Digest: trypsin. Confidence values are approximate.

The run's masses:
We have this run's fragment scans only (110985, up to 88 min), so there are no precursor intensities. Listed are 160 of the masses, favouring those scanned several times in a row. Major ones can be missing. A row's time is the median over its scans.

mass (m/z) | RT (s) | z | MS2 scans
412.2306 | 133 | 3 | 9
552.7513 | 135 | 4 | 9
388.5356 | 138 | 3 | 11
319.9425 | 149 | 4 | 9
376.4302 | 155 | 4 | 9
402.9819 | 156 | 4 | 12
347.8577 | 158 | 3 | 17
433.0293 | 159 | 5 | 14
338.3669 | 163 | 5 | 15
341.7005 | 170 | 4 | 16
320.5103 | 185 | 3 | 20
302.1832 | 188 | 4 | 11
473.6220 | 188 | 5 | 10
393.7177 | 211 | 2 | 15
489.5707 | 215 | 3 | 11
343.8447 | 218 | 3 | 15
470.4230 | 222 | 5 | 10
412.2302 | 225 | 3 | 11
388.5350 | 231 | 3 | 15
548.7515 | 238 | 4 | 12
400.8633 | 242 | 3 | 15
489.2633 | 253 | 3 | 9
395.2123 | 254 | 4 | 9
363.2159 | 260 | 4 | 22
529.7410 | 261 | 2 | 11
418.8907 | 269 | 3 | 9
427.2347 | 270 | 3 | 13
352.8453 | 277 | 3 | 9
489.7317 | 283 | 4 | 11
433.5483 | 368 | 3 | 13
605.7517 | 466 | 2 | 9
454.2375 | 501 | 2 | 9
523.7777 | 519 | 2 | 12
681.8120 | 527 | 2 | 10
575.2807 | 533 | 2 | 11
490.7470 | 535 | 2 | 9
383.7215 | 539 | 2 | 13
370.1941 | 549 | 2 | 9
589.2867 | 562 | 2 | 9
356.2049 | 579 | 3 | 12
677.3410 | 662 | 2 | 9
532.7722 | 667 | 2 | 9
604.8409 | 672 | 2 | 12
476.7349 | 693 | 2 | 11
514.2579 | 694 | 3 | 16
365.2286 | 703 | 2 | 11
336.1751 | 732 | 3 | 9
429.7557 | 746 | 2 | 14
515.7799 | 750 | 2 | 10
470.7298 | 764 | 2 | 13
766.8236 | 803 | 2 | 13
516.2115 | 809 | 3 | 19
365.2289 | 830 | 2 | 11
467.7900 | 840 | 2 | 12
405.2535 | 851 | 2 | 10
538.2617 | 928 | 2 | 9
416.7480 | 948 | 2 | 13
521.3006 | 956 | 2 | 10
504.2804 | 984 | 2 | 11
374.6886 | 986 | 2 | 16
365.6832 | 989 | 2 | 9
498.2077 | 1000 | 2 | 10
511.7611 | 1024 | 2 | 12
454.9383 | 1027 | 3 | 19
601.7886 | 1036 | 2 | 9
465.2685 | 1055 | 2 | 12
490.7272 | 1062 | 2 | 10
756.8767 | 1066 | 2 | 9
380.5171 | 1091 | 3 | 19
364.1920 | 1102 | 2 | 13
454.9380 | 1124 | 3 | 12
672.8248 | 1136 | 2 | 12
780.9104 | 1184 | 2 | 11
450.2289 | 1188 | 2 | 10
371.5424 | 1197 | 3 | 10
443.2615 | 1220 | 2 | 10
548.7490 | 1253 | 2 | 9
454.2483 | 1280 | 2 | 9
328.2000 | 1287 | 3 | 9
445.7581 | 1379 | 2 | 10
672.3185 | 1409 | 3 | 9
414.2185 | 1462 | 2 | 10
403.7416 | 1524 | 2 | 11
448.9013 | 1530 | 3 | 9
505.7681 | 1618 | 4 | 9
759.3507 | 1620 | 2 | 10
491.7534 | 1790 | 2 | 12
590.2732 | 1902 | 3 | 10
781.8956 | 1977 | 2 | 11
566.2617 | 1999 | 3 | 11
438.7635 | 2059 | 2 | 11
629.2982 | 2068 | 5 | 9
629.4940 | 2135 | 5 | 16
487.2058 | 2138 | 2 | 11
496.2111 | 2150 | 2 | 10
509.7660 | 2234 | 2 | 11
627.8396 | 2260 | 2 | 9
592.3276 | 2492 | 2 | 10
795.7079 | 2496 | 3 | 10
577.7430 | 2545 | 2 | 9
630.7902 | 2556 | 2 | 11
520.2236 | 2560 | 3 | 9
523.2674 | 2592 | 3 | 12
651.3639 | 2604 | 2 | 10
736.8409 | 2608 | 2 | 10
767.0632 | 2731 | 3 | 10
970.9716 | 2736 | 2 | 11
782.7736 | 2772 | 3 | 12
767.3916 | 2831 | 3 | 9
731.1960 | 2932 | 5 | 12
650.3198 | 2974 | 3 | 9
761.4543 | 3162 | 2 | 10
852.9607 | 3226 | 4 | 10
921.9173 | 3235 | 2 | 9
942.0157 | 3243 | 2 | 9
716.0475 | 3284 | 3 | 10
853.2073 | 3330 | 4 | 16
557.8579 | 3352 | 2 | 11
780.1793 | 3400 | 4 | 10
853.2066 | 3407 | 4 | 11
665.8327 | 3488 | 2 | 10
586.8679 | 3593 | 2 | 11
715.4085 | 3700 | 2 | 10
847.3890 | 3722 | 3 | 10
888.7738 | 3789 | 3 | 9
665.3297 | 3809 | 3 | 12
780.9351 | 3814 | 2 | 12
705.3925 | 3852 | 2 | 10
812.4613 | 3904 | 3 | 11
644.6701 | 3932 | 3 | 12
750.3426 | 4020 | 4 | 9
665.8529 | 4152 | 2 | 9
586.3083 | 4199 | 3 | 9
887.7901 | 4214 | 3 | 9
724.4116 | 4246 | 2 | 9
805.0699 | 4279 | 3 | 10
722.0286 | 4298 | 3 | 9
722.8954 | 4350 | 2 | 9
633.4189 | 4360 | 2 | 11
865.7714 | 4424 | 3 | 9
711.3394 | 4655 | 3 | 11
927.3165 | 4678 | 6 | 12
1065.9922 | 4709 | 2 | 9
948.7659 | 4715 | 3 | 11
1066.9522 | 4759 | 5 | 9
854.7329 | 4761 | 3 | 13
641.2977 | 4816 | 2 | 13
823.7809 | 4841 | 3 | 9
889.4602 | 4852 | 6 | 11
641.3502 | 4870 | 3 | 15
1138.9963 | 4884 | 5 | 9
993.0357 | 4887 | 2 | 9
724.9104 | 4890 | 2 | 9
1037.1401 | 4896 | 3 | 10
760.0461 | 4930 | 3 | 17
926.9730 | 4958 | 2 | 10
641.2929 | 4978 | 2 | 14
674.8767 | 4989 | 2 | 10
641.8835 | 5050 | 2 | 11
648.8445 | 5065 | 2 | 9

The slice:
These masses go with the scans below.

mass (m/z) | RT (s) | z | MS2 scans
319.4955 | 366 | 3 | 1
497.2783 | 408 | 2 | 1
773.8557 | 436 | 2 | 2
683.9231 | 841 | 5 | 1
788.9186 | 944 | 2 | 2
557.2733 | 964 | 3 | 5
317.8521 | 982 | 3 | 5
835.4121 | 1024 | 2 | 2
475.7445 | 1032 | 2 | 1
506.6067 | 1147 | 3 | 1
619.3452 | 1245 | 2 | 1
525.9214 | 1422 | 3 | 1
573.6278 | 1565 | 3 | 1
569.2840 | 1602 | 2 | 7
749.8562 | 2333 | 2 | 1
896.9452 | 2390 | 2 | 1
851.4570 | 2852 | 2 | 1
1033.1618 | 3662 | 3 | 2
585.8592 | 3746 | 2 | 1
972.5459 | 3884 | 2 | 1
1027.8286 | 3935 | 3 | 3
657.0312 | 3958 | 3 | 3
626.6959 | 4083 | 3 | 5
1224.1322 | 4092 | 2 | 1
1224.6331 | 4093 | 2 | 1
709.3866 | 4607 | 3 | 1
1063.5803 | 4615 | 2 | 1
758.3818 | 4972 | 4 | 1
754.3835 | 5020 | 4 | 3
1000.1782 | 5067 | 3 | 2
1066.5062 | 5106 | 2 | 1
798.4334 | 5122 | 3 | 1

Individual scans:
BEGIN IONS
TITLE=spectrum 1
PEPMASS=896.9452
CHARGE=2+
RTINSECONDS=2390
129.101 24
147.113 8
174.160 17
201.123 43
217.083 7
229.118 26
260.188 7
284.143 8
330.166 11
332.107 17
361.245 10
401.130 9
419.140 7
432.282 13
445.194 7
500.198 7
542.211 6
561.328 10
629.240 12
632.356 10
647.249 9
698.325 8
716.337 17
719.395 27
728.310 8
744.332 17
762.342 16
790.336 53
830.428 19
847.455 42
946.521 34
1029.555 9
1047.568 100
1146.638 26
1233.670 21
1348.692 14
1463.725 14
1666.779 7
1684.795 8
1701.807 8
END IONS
Possible peptides: {"DLTDDSVTVQSAEATLK": "99%"}
Ions assigned:
y1: 147.113
y3: 361.245
y4: 432.282
y5: 561.328
y6: 632.356
y7: 719.395
y8: 847.455
y9: 946.521
y10: 1047.568
y11: 1146.638
y12: 1233.670
y13: 1348.692
y14: 1463.725
b2: 229.118
b3: 330.166
b4: 445.194
b6: 647.249
y1-18: 129.101
y8-17: 830.428
y10-18: 1029.555
b5-18: 542.211
b6-18: 629.240
b7-18: 728.310
a2: 201.123
internal-TD: 217.083
internal-TDD: 332.107
internal-TDDS: 419.140

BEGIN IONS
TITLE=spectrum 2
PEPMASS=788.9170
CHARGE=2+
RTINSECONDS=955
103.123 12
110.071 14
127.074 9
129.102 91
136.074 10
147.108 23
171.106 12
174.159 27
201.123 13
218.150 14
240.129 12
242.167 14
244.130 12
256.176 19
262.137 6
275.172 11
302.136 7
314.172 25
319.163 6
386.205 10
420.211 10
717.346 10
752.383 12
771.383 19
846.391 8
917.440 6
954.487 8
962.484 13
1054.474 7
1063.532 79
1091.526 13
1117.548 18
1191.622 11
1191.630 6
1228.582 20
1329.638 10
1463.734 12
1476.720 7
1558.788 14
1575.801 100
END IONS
Possible peptides: {"LSGQKPVDEYLEAK": "99%"}
Ions assigned:
y2: 218.150
y6: 752.383
y9: 1063.532
y10: 1191.622
y13: 1463.734
b2: 201.123
b4: 386.205
b9: 954.487
b10: 1117.548
y1-18: 129.102
internal-LEA: 314.172
internal-PVDEYL: 717.346
Y immonium: 136.074
Likely interfering peptide: VFTHEADLSGVTGDK, 2+, precursor 788.38. Ions: y2 262.137, y3 319.163, y4 420.211, y10 962.484, y11 1091.526, y12 1228.582

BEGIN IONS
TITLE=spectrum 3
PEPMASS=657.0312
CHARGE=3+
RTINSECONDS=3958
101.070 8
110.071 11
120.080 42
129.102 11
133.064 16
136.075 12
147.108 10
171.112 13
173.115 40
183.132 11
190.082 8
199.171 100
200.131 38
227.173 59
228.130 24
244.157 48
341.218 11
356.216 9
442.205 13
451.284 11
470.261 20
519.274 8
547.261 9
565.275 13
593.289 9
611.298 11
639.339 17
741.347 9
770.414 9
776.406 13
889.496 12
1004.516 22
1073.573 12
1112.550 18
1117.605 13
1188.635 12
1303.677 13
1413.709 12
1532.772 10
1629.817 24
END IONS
Possible peptides: {"LILPTQDALDLHTFFPK": "99%"}
Ions assigned:
y5: 639.339
y6: 776.406
y7: 889.496
y8: 1004.516
y9: 1117.605
y10: 1188.635
y11: 1303.677
y13: 1532.772
y14: 1629.817
b2: 227.173
y1-18: 129.102
y12-18: 1413.709
Q immonium: 101.070
H immonium: 110.071
F immonium: 120.080

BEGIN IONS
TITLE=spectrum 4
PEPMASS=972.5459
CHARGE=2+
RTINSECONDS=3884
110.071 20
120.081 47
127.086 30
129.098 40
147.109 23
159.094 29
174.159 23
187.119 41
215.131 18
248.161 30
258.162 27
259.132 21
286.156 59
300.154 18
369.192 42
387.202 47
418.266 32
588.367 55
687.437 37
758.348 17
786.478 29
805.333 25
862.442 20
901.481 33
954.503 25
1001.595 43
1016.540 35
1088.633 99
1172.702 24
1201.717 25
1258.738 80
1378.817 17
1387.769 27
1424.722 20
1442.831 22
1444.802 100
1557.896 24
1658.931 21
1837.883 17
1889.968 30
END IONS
Possible peptides: {"VWTLGEGLSSQVVGLAVTK": "99%"}
Ions assigned:
y2: 248.161
y4: 418.266
y6: 588.367
y7: 687.437
y10: 1001.595
y11: 1088.633
y12: 1201.717
y13: 1258.738
y14: 1387.769
y15: 1444.802
y16: 1557.896
y17: 1658.931
b2: 286.156
b3: 387.202
b3-18: 369.192
a2: 258.162
internal-LGE: 300.154
W immonium: 159.094

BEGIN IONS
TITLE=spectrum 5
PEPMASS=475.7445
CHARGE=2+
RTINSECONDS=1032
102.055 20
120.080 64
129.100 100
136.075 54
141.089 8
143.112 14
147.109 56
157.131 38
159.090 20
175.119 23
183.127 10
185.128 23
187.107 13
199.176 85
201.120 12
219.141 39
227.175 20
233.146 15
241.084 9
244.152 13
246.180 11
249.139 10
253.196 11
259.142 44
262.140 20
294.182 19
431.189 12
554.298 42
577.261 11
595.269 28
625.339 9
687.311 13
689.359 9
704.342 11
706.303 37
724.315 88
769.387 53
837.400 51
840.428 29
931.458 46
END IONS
Possible peptides: {"LLEEGFDK": "98%"}
Ions assigned:
y2: 262.140
y5: 595.269
y6: 724.315
y7: 837.400
b2: 227.175
y5-18: 577.261
y6-18: 706.303
E immonium: 102.055
F immonium: 120.080

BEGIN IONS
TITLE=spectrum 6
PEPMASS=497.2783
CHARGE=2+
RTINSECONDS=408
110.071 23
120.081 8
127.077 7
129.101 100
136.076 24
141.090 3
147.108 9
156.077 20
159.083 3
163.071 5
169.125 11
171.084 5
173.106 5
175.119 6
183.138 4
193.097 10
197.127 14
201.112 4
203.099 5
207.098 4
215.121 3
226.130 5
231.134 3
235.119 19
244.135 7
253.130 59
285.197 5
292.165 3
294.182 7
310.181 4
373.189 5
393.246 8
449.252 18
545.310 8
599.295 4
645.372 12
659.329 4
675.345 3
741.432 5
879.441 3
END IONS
Possible peptides: {"GYKPVPVPH": "98%"}
Ions assigned:
y1: 156.077
y2: 253.130
y4: 449.252
y6: 645.372
b5: 545.310
b7: 741.432
y2-18: 235.119
a2: 193.097
internal-PVP: 294.182
H immonium: 110.071
Y immonium: 136.076

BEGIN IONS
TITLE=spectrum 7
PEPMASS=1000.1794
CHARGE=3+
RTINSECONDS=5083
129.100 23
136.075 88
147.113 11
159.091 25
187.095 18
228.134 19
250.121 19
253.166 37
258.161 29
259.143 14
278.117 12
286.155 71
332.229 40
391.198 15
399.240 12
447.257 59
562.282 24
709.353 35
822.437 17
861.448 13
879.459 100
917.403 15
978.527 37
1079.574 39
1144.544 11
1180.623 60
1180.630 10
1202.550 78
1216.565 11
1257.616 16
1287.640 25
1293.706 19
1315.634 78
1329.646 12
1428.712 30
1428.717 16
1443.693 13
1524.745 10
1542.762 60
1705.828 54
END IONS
Possible peptides: {"VWLSFTHDTDILNYLTTVGLFDDGKK": "99%"}
Ions assigned:
y1: 147.113
y3: 332.229
y4: 447.257
y5: 562.282
y6: 709.353
y7: 822.437
y8: 879.459
y9: 978.527
y10: 1079.574
y11: 1180.623
y12: 1293.706
b2: 286.155
b3: 399.240
b10: 1202.550
b11: 1315.634
b12: 1428.717
b13: 1542.762
b14: 1705.828
y8-18: 861.448
b13-18: 1524.745
a2: 258.161
a11: 1287.640
internal-LN: 228.134
internal-LNY: 391.198
Y immonium: 136.075
W immonium: 159.091

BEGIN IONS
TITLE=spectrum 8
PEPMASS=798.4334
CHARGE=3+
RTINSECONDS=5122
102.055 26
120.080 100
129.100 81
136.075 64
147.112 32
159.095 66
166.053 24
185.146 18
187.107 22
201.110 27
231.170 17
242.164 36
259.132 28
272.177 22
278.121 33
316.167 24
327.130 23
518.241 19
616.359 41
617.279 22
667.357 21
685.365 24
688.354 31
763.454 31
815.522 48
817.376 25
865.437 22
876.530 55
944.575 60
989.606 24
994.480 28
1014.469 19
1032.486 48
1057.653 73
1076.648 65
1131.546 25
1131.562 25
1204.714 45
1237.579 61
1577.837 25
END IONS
Possible peptides: {"LKPNDPEAENEVLETVLELIK": "90%"}
Ions assigned:
y1: 147.112
y7: 815.522
y8: 944.575
y9: 1057.653
b8: 865.437
b9: 994.480
b11: 1237.579
internal-PND: 327.130
E immonium: 102.055

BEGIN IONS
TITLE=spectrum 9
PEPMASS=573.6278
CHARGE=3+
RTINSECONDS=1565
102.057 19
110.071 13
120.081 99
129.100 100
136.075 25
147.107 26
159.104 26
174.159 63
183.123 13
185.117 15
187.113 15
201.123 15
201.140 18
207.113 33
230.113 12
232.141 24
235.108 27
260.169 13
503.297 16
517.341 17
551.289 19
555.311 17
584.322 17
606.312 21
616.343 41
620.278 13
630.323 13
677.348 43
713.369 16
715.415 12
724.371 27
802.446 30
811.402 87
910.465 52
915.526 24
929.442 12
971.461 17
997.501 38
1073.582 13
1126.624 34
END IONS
Possible peptides: {"FHSLVEESLATTQEK": "90%"}
Ions assigned:
y5: 606.312
y6: 677.348
b5: 584.322
b6: 713.369
b8: 929.442
H immonium: 110.071
F immonium: 120.081

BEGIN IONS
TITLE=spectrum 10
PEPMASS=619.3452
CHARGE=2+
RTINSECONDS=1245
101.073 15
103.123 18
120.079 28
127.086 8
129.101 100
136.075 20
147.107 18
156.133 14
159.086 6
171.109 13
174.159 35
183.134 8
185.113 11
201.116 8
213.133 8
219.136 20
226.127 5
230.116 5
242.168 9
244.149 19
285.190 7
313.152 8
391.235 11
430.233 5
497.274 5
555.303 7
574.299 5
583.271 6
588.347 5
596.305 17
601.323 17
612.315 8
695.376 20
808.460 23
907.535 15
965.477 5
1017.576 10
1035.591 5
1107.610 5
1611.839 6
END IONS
Possible peptides: {"TTQVIVSNTFK": "99%"}
Ions assigned:
y5: 596.305
y6: 695.376
y7: 808.460
y8: 907.535
y9: 1035.591
b4: 430.233
y9-18: 1017.576
b3-18: 313.152
Q immonium: 101.073
F immonium: 120.079

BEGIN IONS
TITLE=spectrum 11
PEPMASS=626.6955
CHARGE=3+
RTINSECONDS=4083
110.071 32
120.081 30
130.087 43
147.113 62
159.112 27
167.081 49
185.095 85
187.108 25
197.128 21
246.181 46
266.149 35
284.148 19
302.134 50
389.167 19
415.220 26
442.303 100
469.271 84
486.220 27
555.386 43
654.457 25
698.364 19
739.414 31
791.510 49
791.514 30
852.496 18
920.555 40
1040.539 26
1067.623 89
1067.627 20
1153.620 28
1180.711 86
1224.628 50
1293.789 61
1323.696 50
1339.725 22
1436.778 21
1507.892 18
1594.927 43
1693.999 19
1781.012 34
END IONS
Possible peptides: {"PSVSDVLLFEHVLPVVK": "99%"}
Ions assigned:
y1: 147.113
y2: 246.181
y4: 442.303
y5: 555.386
y6: 654.457
y7: 791.514
y8: 920.555
y9: 1067.623
y10: 1180.711
y11: 1293.789
y13: 1507.892
y14: 1594.927
y15: 1693.999
y16: 1781.012
b2: 185.095
b5: 486.220
b7: 698.364
b11: 1224.628
b12: 1323.696
b13: 1436.778
y1-17: 130.087
b2-18: 167.081
b3-18: 266.149
internal-SV-28: 159.112
internal-SV: 187.108
internal-PV: 197.128
internal-VSD: 302.134
internal-SVSD: 389.167
internal-SDVL: 415.220
H immonium: 110.071
F immonium: 120.081

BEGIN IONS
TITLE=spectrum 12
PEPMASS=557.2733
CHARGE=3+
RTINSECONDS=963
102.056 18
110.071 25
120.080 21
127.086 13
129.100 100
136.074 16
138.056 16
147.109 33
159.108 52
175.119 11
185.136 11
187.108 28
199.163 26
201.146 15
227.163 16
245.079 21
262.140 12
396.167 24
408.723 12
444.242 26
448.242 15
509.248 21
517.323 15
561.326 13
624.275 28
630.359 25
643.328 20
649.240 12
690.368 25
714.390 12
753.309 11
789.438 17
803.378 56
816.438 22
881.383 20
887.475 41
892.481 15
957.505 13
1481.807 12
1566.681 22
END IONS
Possible peptides: {"HGSNIDEQVEISVDK": "99%"}
Ions assigned:
y2: 262.140
y4: 448.242
y5: 561.326
y6: 690.368
y7: 789.438
b4: 396.167
b5: 509.248
b6: 624.275
b8: 881.383
E immonium: 102.056
H immonium: 110.071

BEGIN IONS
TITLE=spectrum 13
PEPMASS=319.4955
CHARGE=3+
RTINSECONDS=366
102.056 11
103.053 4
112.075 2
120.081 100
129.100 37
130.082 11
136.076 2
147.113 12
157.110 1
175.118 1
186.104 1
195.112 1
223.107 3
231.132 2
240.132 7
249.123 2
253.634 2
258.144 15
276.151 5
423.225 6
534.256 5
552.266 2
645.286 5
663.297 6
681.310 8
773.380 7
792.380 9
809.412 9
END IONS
Possible peptides: {"FKEEFEK": "99%"}
Ions assigned:
y1: 147.113
y2: 276.151
y3: 423.225
y4: 552.266
y5: 681.310
y6: 809.412
b4: 534.256
y2-18: 258.144
y5-18: 663.297
y6-17: 792.380
E immonium: 102.056
F immonium: 120.081

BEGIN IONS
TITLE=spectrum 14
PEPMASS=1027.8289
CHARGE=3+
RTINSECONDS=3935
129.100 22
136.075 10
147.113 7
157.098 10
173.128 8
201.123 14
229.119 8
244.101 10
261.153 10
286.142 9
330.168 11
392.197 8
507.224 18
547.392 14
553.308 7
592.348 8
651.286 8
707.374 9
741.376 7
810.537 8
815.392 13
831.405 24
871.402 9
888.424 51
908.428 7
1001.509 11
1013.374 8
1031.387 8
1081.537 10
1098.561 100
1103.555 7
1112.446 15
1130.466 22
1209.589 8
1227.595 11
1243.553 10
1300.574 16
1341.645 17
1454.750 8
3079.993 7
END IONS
Possible peptides: {"YSGENYTDTVIGVEVLNEPLGPNIDMNK": "99%"}
Ions assigned:
y1: 147.113
y2: 261.153
y3: 392.197
y4: 507.224
y7: 831.405
y8: 888.424
y9: 1001.509
y10: 1098.561
y11: 1227.595
y12: 1341.645
y13: 1454.750
b9: 1031.387
b10: 1130.466
b11: 1243.553
b12: 1300.574
y8-17: 871.402
y10-17: 1081.537
y11-18: 1209.589
b9-18: 1013.374
b10-18: 1112.446
internal-GV: 157.098
internal-TV-28: 173.128
internal-TV: 201.123
internal-VE: 229.119
internal-GVE: 286.142
internal-PLGPNI: 592.348
Y immonium: 136.075

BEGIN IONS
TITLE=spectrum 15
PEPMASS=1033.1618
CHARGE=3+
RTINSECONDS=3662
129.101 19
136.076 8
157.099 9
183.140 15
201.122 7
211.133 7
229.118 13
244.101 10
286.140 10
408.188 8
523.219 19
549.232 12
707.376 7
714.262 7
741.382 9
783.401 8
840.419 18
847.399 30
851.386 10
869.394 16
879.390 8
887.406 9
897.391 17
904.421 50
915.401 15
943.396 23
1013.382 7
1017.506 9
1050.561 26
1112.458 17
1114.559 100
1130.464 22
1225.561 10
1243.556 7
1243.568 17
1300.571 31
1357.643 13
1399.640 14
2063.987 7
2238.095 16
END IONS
Relative to scan 14, the neutral mass is about 16.00 Da heavier. Recurring here: that scan's b10, b11 and b12. Moved by the same mass: that scan's y3 to 408.188, y4 to 523.219, y7 to 847.399, y8 to 904.421, y9 to 1017.506.
Possible peptides: {"YSGENYTDTVIGVEVLNEPLGPNIDM(+15.99)NK": "90%"}
Ions assigned:
y3: 408.188
y4: 523.219
y7: 847.399
y8: 904.421
y9: 1017.506
y10: 1114.559
y12: 1357.643
b10: 1130.464
b11: 1243.556
b12: 1300.571
b13: 1399.640
y1-18: 129.101
y7-64: 783.401
y8-64: 840.419
y10-64: 1050.561
b9-18: 1013.382
b10-18: 1112.458
internal-GV: 157.099
internal-TV: 201.122
internal-VE: 229.118
internal-GVE: 286.140
Y immonium: 136.076

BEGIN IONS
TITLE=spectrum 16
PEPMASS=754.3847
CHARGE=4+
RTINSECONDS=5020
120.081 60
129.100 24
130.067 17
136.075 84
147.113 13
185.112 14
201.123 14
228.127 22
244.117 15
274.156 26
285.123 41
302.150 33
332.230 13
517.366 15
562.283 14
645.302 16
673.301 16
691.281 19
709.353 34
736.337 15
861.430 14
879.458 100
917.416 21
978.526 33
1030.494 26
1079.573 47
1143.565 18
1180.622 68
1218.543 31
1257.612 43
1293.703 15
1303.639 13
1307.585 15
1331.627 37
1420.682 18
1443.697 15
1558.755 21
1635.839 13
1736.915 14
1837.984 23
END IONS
Relative to scan 7, the neutral mass is about 15.99 Da heavier. The peaks in common include that scan's y3, y5, y6, y8, y9, y10, y11 and y12. Shifted by that mass: that scan's b2 to 302.150, b10 to 1218.543, b11 to 1331.627, b13 to 1558.755.
Possible peptides: {"VW(+15.99)LSFTHDTDILNYLTTVGLFDDGKK": "75%"}
Ions assigned:
y1: 147.113
y3: 332.230
y5: 562.283
y6: 709.353
y8: 879.458
y9: 978.526
y10: 1079.573
y11: 1180.622
y12: 1293.703
b2: 302.150
b10: 1218.543
b11: 1331.627
b13: 1558.755
a2: 274.156
a11: 1303.639
internal-LS: 201.123
F immonium: 120.081
Y immonium: 136.075

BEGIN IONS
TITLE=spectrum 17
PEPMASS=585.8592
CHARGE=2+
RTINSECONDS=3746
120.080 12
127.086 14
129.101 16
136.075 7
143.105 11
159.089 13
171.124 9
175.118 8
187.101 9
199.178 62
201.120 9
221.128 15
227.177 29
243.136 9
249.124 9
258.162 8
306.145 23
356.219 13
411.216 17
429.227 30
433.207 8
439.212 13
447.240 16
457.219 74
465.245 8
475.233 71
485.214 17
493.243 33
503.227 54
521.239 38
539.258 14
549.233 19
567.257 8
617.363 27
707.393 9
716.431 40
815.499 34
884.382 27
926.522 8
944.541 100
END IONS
Possible peptides: {"LIEVVSELLR": "99%"}
Ions assigned:
y1: 175.118
y5: 617.363
y6: 716.431
y7: 815.499
y8: 944.541
b2: 227.177
b3: 356.219
a2: 199.178

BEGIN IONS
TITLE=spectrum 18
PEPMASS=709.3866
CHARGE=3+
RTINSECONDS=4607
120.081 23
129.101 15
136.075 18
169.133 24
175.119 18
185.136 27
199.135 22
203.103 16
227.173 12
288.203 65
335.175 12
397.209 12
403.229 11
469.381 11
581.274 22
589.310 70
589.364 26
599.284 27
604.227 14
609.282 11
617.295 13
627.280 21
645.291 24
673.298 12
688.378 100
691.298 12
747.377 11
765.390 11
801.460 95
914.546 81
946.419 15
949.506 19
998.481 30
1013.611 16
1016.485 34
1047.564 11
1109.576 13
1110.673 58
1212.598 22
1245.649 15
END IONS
Possible peptides: {"IATATNLDSEPVILVWDLR": "99%"}
Ions assigned:
y1: 175.119
y2: 288.203
y3: 403.229
y4: 589.310
y5: 688.378
y6: 801.460
y7: 914.546
y8: 1013.611
y9: 1110.673
b10: 1016.485
b12: 1212.598
b10-18: 998.481
internal-IL: 227.173

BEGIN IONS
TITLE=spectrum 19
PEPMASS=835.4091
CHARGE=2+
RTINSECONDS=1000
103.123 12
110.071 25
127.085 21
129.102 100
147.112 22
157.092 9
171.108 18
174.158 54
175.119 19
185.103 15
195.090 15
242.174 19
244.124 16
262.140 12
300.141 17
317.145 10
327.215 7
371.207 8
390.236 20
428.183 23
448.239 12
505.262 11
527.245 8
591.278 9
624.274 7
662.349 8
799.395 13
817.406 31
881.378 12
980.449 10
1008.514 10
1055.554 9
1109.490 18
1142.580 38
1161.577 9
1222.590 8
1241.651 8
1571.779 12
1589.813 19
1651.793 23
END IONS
The same neutral mass as scan 12, in a different charge state. The peaks in common include that scan's b6, b8, y2 and y4.
Possible peptides: {"HGSNIDEQVEISVDK": "99%"}
Ions assigned:
y1: 147.112
y2: 262.140
y4: 448.239
y10: 1161.577
b2: 195.090
b6: 624.274
b8: 881.378
b9: 980.449
b10: 1109.490
b11: 1222.590
y1-18: 129.102
H immonium: 110.071

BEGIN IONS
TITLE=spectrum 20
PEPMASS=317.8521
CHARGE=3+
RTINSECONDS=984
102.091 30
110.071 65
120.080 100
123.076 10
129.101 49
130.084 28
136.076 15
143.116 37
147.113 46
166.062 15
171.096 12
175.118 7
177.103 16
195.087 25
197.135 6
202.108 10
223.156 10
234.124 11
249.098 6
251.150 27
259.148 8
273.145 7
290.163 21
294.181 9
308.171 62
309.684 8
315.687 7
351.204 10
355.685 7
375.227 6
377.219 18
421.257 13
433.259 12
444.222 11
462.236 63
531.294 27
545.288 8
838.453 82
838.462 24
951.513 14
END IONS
Possible peptides: unidentified

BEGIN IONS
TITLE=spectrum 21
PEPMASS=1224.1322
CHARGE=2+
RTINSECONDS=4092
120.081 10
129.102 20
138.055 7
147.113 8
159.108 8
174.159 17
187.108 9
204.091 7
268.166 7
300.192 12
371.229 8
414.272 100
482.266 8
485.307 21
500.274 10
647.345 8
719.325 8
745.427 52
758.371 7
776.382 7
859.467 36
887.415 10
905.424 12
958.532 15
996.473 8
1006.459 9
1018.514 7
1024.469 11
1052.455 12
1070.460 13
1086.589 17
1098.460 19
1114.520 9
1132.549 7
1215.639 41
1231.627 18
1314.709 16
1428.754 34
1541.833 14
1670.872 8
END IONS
Possible peptides: {"SVLAEFEELNVEQVNPYAPGLK as its M+1 isotope": "99%"}
Ions assigned:
y1: 147.113
y4: 414.272
y5: 485.307
y7: 745.427
y8: 859.467
y9: 958.532
y10: 1086.589
y11: 1215.639
y12: 1314.709
y13: 1428.754
y14: 1541.833
y15: 1670.872
b2: 187.108
b3: 300.192
b4: 371.229
b5: 500.274
b6: 647.345
b7: 776.382
b8: 905.424
b9: 1018.514
b10: 1132.549
b11: 1231.627
y1-18: 129.102
b5-18: 482.266
b7-18: 758.371
b8-18: 887.415
internal-PGL: 268.166
F immonium: 120.081

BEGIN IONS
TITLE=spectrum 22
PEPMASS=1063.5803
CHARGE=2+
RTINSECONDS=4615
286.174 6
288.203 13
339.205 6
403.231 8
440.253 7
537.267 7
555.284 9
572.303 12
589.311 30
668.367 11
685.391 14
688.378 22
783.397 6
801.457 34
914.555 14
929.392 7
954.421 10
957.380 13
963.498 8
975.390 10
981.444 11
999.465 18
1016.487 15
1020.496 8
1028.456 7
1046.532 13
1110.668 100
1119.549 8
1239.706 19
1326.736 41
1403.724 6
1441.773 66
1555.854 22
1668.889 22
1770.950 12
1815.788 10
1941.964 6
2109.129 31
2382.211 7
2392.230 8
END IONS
The same neutral mass as scan 18, in a different charge state and at about the same time. Recurring here: that scan's b10, y2, y3, y4, y5, y6, y7 and y9.
Possible peptides: {"IATATNLDSEPVILVWDLR": "99%"}
Ions assigned:
y2: 288.203
y3: 403.231
y4: 589.311
y5: 688.378
y6: 801.457
y7: 914.555
y9: 1110.668
y10: 1239.706
y11: 1326.736
y12: 1441.773
y14: 1668.889
b3: 286.174
b6: 572.303
b7: 685.391
b10: 1016.487
b4-18: 339.205
b5-18: 440.253
b6-17: 555.284
b7-17: 668.367
b8-17: 783.397
b10-17: 999.465

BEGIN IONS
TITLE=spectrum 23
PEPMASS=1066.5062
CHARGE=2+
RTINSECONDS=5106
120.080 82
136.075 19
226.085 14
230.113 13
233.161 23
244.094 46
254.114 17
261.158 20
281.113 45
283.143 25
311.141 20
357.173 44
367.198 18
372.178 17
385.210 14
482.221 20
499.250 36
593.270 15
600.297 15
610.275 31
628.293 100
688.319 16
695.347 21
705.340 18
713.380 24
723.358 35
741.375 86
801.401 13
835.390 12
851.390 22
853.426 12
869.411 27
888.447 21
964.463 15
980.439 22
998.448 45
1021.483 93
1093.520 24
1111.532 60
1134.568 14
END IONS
Possible peptides: {"FYSTQIEELPSSINELFD": "90%"}
Ions assigned:
y2: 281.113
y9: 1021.483
y10: 1134.568
b2: 311.141
b7: 869.411
b8: 998.448
b9: 1111.532
b7-18: 851.390
b8-18: 980.439
b9-18: 1093.520
a2: 283.143
internal-NE-18: 226.085
internal-TQ: 230.113
internal-NE: 244.094
internal-LF: 261.158
internal-IEE: 372.178
internal-LPSS: 385.210
internal-PSSIN: 499.250
internal-PSSINE: 628.293
F immonium: 120.080
Y immonium: 136.075

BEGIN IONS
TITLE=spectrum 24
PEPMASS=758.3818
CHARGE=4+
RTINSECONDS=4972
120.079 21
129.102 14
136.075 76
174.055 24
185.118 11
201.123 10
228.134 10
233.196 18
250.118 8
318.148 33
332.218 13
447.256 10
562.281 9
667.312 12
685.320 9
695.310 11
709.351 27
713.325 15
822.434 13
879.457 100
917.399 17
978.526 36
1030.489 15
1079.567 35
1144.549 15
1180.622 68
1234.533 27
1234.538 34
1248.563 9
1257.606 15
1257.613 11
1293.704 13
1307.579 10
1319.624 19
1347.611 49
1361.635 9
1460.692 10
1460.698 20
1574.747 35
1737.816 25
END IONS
Against scan 7, the neutral mass is about 31.98 Da heavier. The peaks in common include scan 7's y5, y6, y7, y8, y9, y10, y11 and y12. Shifted by that mass: that scan's b10 to 1234.538, b11 to 1347.611, b12 to 1460.698, b13 to 1574.747, b14 to 1737.816.
Possible peptides: {"VW(+31.99)LSFTHDTDILNYLTTVGLFDDGKK": "85%"}
Ions assigned:
y4: 447.256
y5: 562.281
y6: 709.351
y7: 822.434
y8: 879.457
y9: 978.526
y10: 1079.567
y11: 1180.622
y12: 1293.704
b2: 318.148
b10: 1234.538
b11: 1347.611
b12: 1460.698
b13: 1574.747
b14: 1737.816
y1-18: 129.102
a11: 1319.624
internal-LS: 201.123
internal-LN: 228.134
F immonium: 120.079
Y immonium: 136.075

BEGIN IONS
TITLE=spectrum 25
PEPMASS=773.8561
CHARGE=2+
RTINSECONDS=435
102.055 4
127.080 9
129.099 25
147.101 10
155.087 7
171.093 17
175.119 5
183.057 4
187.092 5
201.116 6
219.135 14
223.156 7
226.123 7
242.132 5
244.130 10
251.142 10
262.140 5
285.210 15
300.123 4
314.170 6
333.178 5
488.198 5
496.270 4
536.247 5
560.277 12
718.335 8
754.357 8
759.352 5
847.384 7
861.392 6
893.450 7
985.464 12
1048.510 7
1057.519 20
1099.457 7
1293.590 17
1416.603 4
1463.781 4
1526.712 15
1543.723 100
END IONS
Possible peptides: {"KDDEPVDEAAAAADK as its M+2 isotope": "85%"}
Ions assigned:
y2: 262.140
y3: 333.178
y9: 861.392
y11: 1057.519
y14: 1416.603
b2: 244.130
b4: 488.198
b2-18: 226.123
E immonium: 102.055

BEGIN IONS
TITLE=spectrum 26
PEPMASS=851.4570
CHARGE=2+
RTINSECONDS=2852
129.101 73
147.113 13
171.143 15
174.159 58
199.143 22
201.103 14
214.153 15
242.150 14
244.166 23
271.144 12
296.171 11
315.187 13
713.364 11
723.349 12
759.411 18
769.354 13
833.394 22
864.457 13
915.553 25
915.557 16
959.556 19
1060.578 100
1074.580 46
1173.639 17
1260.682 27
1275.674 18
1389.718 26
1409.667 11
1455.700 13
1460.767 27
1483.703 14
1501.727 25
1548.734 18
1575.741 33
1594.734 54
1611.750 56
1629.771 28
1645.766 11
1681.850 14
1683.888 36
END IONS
Possible peptides: {"QLAESVDAESGLLTLR": "90%"}
Ions assigned:
y9: 959.556
y10: 1074.580
y11: 1173.639
y12: 1260.682
y13: 1389.718
y14: 1460.767
b2: 242.150
a2: 214.153

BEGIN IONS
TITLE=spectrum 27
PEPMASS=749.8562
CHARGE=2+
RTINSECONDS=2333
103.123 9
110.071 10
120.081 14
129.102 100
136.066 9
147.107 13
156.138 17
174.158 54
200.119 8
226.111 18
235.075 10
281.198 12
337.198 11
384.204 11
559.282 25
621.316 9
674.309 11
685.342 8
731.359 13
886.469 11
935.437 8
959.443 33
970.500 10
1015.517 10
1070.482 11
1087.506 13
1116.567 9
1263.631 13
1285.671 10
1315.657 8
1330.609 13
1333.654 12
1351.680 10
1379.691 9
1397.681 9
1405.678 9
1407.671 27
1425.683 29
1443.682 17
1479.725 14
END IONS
Possible peptides: {"SM(+15.99)FTEGFLGDLHK as its M+1 isotope": "85%"}
Ions assigned:
y8: 886.469
y9: 1015.517
y10: 1116.567
y11: 1263.631
b2: 235.075
y1-18: 129.102
H immonium: 110.071
F immonium: 120.081

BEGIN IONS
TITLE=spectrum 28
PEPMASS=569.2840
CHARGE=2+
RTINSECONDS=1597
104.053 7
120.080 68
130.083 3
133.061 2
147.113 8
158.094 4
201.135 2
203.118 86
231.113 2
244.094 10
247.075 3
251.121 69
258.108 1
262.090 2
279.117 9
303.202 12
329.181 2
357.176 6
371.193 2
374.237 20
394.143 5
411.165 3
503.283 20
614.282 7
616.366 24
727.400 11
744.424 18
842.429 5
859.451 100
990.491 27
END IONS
Possible peptides: {"FMDQIEAGVK": "99%"}
Ions assigned:
y1: 147.113
y3: 303.202
y4: 374.237
y5: 503.283
y6: 616.366
y7: 744.424
y8: 859.451
y9: 990.491
b2: 279.117
b3: 394.143
y7-17: 727.400
y8-17: 842.429
a2: 251.121
internal-DQ: 244.094
internal-MD: 247.075
internal-EAG: 258.108
internal-DQI: 357.176
internal-QIE: 371.193
M immonium: 104.053
F immonium: 120.080

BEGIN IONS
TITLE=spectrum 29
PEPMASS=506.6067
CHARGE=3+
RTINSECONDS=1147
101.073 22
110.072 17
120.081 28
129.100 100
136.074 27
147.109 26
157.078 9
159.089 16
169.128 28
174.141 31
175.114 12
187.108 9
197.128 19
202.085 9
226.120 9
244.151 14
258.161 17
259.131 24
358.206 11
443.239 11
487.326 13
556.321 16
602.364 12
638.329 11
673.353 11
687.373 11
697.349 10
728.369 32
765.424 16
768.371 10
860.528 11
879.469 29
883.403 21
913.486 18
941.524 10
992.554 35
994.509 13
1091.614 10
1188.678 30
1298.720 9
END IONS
Possible peptides: {"NSQPVLNYDALRK": "99%"}
Ions assigned:
y4: 487.326
y5: 602.364
y6: 765.424
y7: 879.469
y8: 992.554
y9: 1091.614
y10: 1188.678
b2: 202.085
y11-18: 1298.720
Y immonium: 136.074

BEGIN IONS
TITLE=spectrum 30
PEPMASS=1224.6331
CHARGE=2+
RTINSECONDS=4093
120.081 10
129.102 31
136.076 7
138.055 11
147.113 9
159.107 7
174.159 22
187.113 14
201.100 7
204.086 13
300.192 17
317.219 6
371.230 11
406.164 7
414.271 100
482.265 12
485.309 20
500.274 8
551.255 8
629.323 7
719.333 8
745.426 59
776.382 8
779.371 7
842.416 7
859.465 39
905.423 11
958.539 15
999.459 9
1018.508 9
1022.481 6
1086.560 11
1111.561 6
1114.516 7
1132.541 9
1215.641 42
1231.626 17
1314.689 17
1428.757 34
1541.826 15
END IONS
Possible peptides: {"SVLAEFEELNVEQVNPYAPGLK as its M+2 isotope": "99%"}
Ions assigned:
y1: 147.113
y3: 317.219
y4: 414.271
y5: 485.309
y7: 745.426
y8: 859.465
y9: 958.539
y11: 1215.641
y12: 1314.689
y13: 1428.757
y14: 1541.826
b3: 300.192
b4: 371.230
b5: 500.274
b7: 776.382
b8: 905.423
b9: 1018.508
b10: 1132.541
b11: 1231.626
y1-18: 129.102
b5-18: 482.265
b6-18: 629.323
internal-EFE: 406.164
F immonium: 120.081
Y immonium: 136.076

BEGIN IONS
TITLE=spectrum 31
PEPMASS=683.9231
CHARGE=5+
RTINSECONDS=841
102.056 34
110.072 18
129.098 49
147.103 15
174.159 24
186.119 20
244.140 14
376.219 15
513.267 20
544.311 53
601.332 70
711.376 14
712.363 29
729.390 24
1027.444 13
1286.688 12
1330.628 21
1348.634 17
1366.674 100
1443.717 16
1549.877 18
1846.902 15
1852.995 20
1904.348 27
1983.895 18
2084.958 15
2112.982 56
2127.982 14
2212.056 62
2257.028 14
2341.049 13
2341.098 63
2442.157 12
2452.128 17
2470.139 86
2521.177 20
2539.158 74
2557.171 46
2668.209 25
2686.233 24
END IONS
Possible peptides: {"NVHKEDVEHELLHHEHEVEESEQGPAGATK as its M+1 isotope": "80%", "N(+0.98)VHKEDVEHELLHHEHEVEESEQGPAGATK": "5%"}
Ions assigned, taking the likeliest candidate:
y4: 376.219
y6: 544.311
y7: 601.332
y8: 729.390
y19: 2084.958
b11: 1330.628
b12: 1443.717
b15: 1846.902
b17: 2112.982
b18: 2212.056
b19: 2341.098
b20: 2470.139
b21: 2557.171
b22: 2686.233
y8-18: 711.376
y8-17: 712.363
b20-18: 2452.128
b21-18: 2539.158
b22-18: 2668.209
a20: 2442.157
E immonium: 102.056
H immonium: 110.072

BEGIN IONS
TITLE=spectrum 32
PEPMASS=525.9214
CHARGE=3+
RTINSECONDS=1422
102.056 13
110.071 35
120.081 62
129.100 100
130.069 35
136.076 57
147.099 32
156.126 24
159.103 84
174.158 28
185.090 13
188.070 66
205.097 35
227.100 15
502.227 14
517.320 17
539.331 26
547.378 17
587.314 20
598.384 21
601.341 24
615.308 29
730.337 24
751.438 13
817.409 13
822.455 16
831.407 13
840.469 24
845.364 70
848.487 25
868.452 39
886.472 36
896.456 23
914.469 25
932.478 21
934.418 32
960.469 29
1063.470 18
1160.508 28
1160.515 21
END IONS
Possible peptides: {"SVNLPESGEYHWR as its M+2 isotope": "55%"}
Ions assigned:
y7: 934.418
y8: 1063.470
y9: 1160.515
E immonium: 102.056
H immonium: 110.071
Y immonium: 136.076

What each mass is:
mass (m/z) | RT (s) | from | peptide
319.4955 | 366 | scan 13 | FKEEFEK
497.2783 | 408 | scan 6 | GYKPVPVPH
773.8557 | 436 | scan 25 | KDDEPVDEAAAAADK as its M+2 isotope
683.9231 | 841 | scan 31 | NVHKEDVEHELLHHEHEVEESEQGPAGATK as its M+1 isotope (uncertain)
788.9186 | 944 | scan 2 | LSGQKPVDEYLEAK
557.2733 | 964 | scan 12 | HGSNIDEQVEISVDK
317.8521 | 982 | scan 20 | unlabelled
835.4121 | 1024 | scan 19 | HGSNIDEQVEISVDK
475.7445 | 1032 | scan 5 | LLEEGFDK
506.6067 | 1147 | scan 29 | NSQPVLNYDALRK
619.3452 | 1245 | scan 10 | TTQVIVSNTFK
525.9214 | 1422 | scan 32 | SVNLPESGEYHWR as its M+2 isotope (uncertain)
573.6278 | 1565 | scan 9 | FHSLVEESLATTQEK
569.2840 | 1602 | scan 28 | FMDQIEAGVK
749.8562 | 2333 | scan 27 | SM(+15.99)FTEGFLGDLHK as its M+1 isotope
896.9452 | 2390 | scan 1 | DLTDDSVTVQSAEATLK
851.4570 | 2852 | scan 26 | QLAESVDAESGLLTLR
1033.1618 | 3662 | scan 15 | YSGENYTDTVIGVEVLNEPLGPNIDM(+15.99)NK
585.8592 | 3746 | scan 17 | LIEVVSELLR
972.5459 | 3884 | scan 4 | VWTLGEGLSSQVVGLAVTK
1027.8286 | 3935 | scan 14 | YSGENYTDTVIGVEVLNEPLGPNIDMNK
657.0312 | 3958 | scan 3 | LILPTQDALDLHTFFPK
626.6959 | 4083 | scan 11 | PSVSDVLLFEHVLPVVK
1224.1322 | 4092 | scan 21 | SVLAEFEELNVEQVNPYAPGLK as its M+1 isotope
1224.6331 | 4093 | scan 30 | SVLAEFEELNVEQVNPYAPGLK as its M+2 isotope
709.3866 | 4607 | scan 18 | IATATNLDSEPVILVWDLR
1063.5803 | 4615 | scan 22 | IATATNLDSEPVILVWDLR
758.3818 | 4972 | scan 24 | VW(+31.99)LSFTHDTDILNYLTTVGLFDDGKK
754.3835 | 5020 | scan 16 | VW(+15.99)LSFTHDTDILNYLTTVGLFDDGKK (uncertain)
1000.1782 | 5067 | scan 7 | VWLSFTHDTDILNYLTTVGLFDDGKK
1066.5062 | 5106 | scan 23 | FYSTQIEELPSSINELFD
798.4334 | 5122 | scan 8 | LKPNDPEAENEVLETVLELIK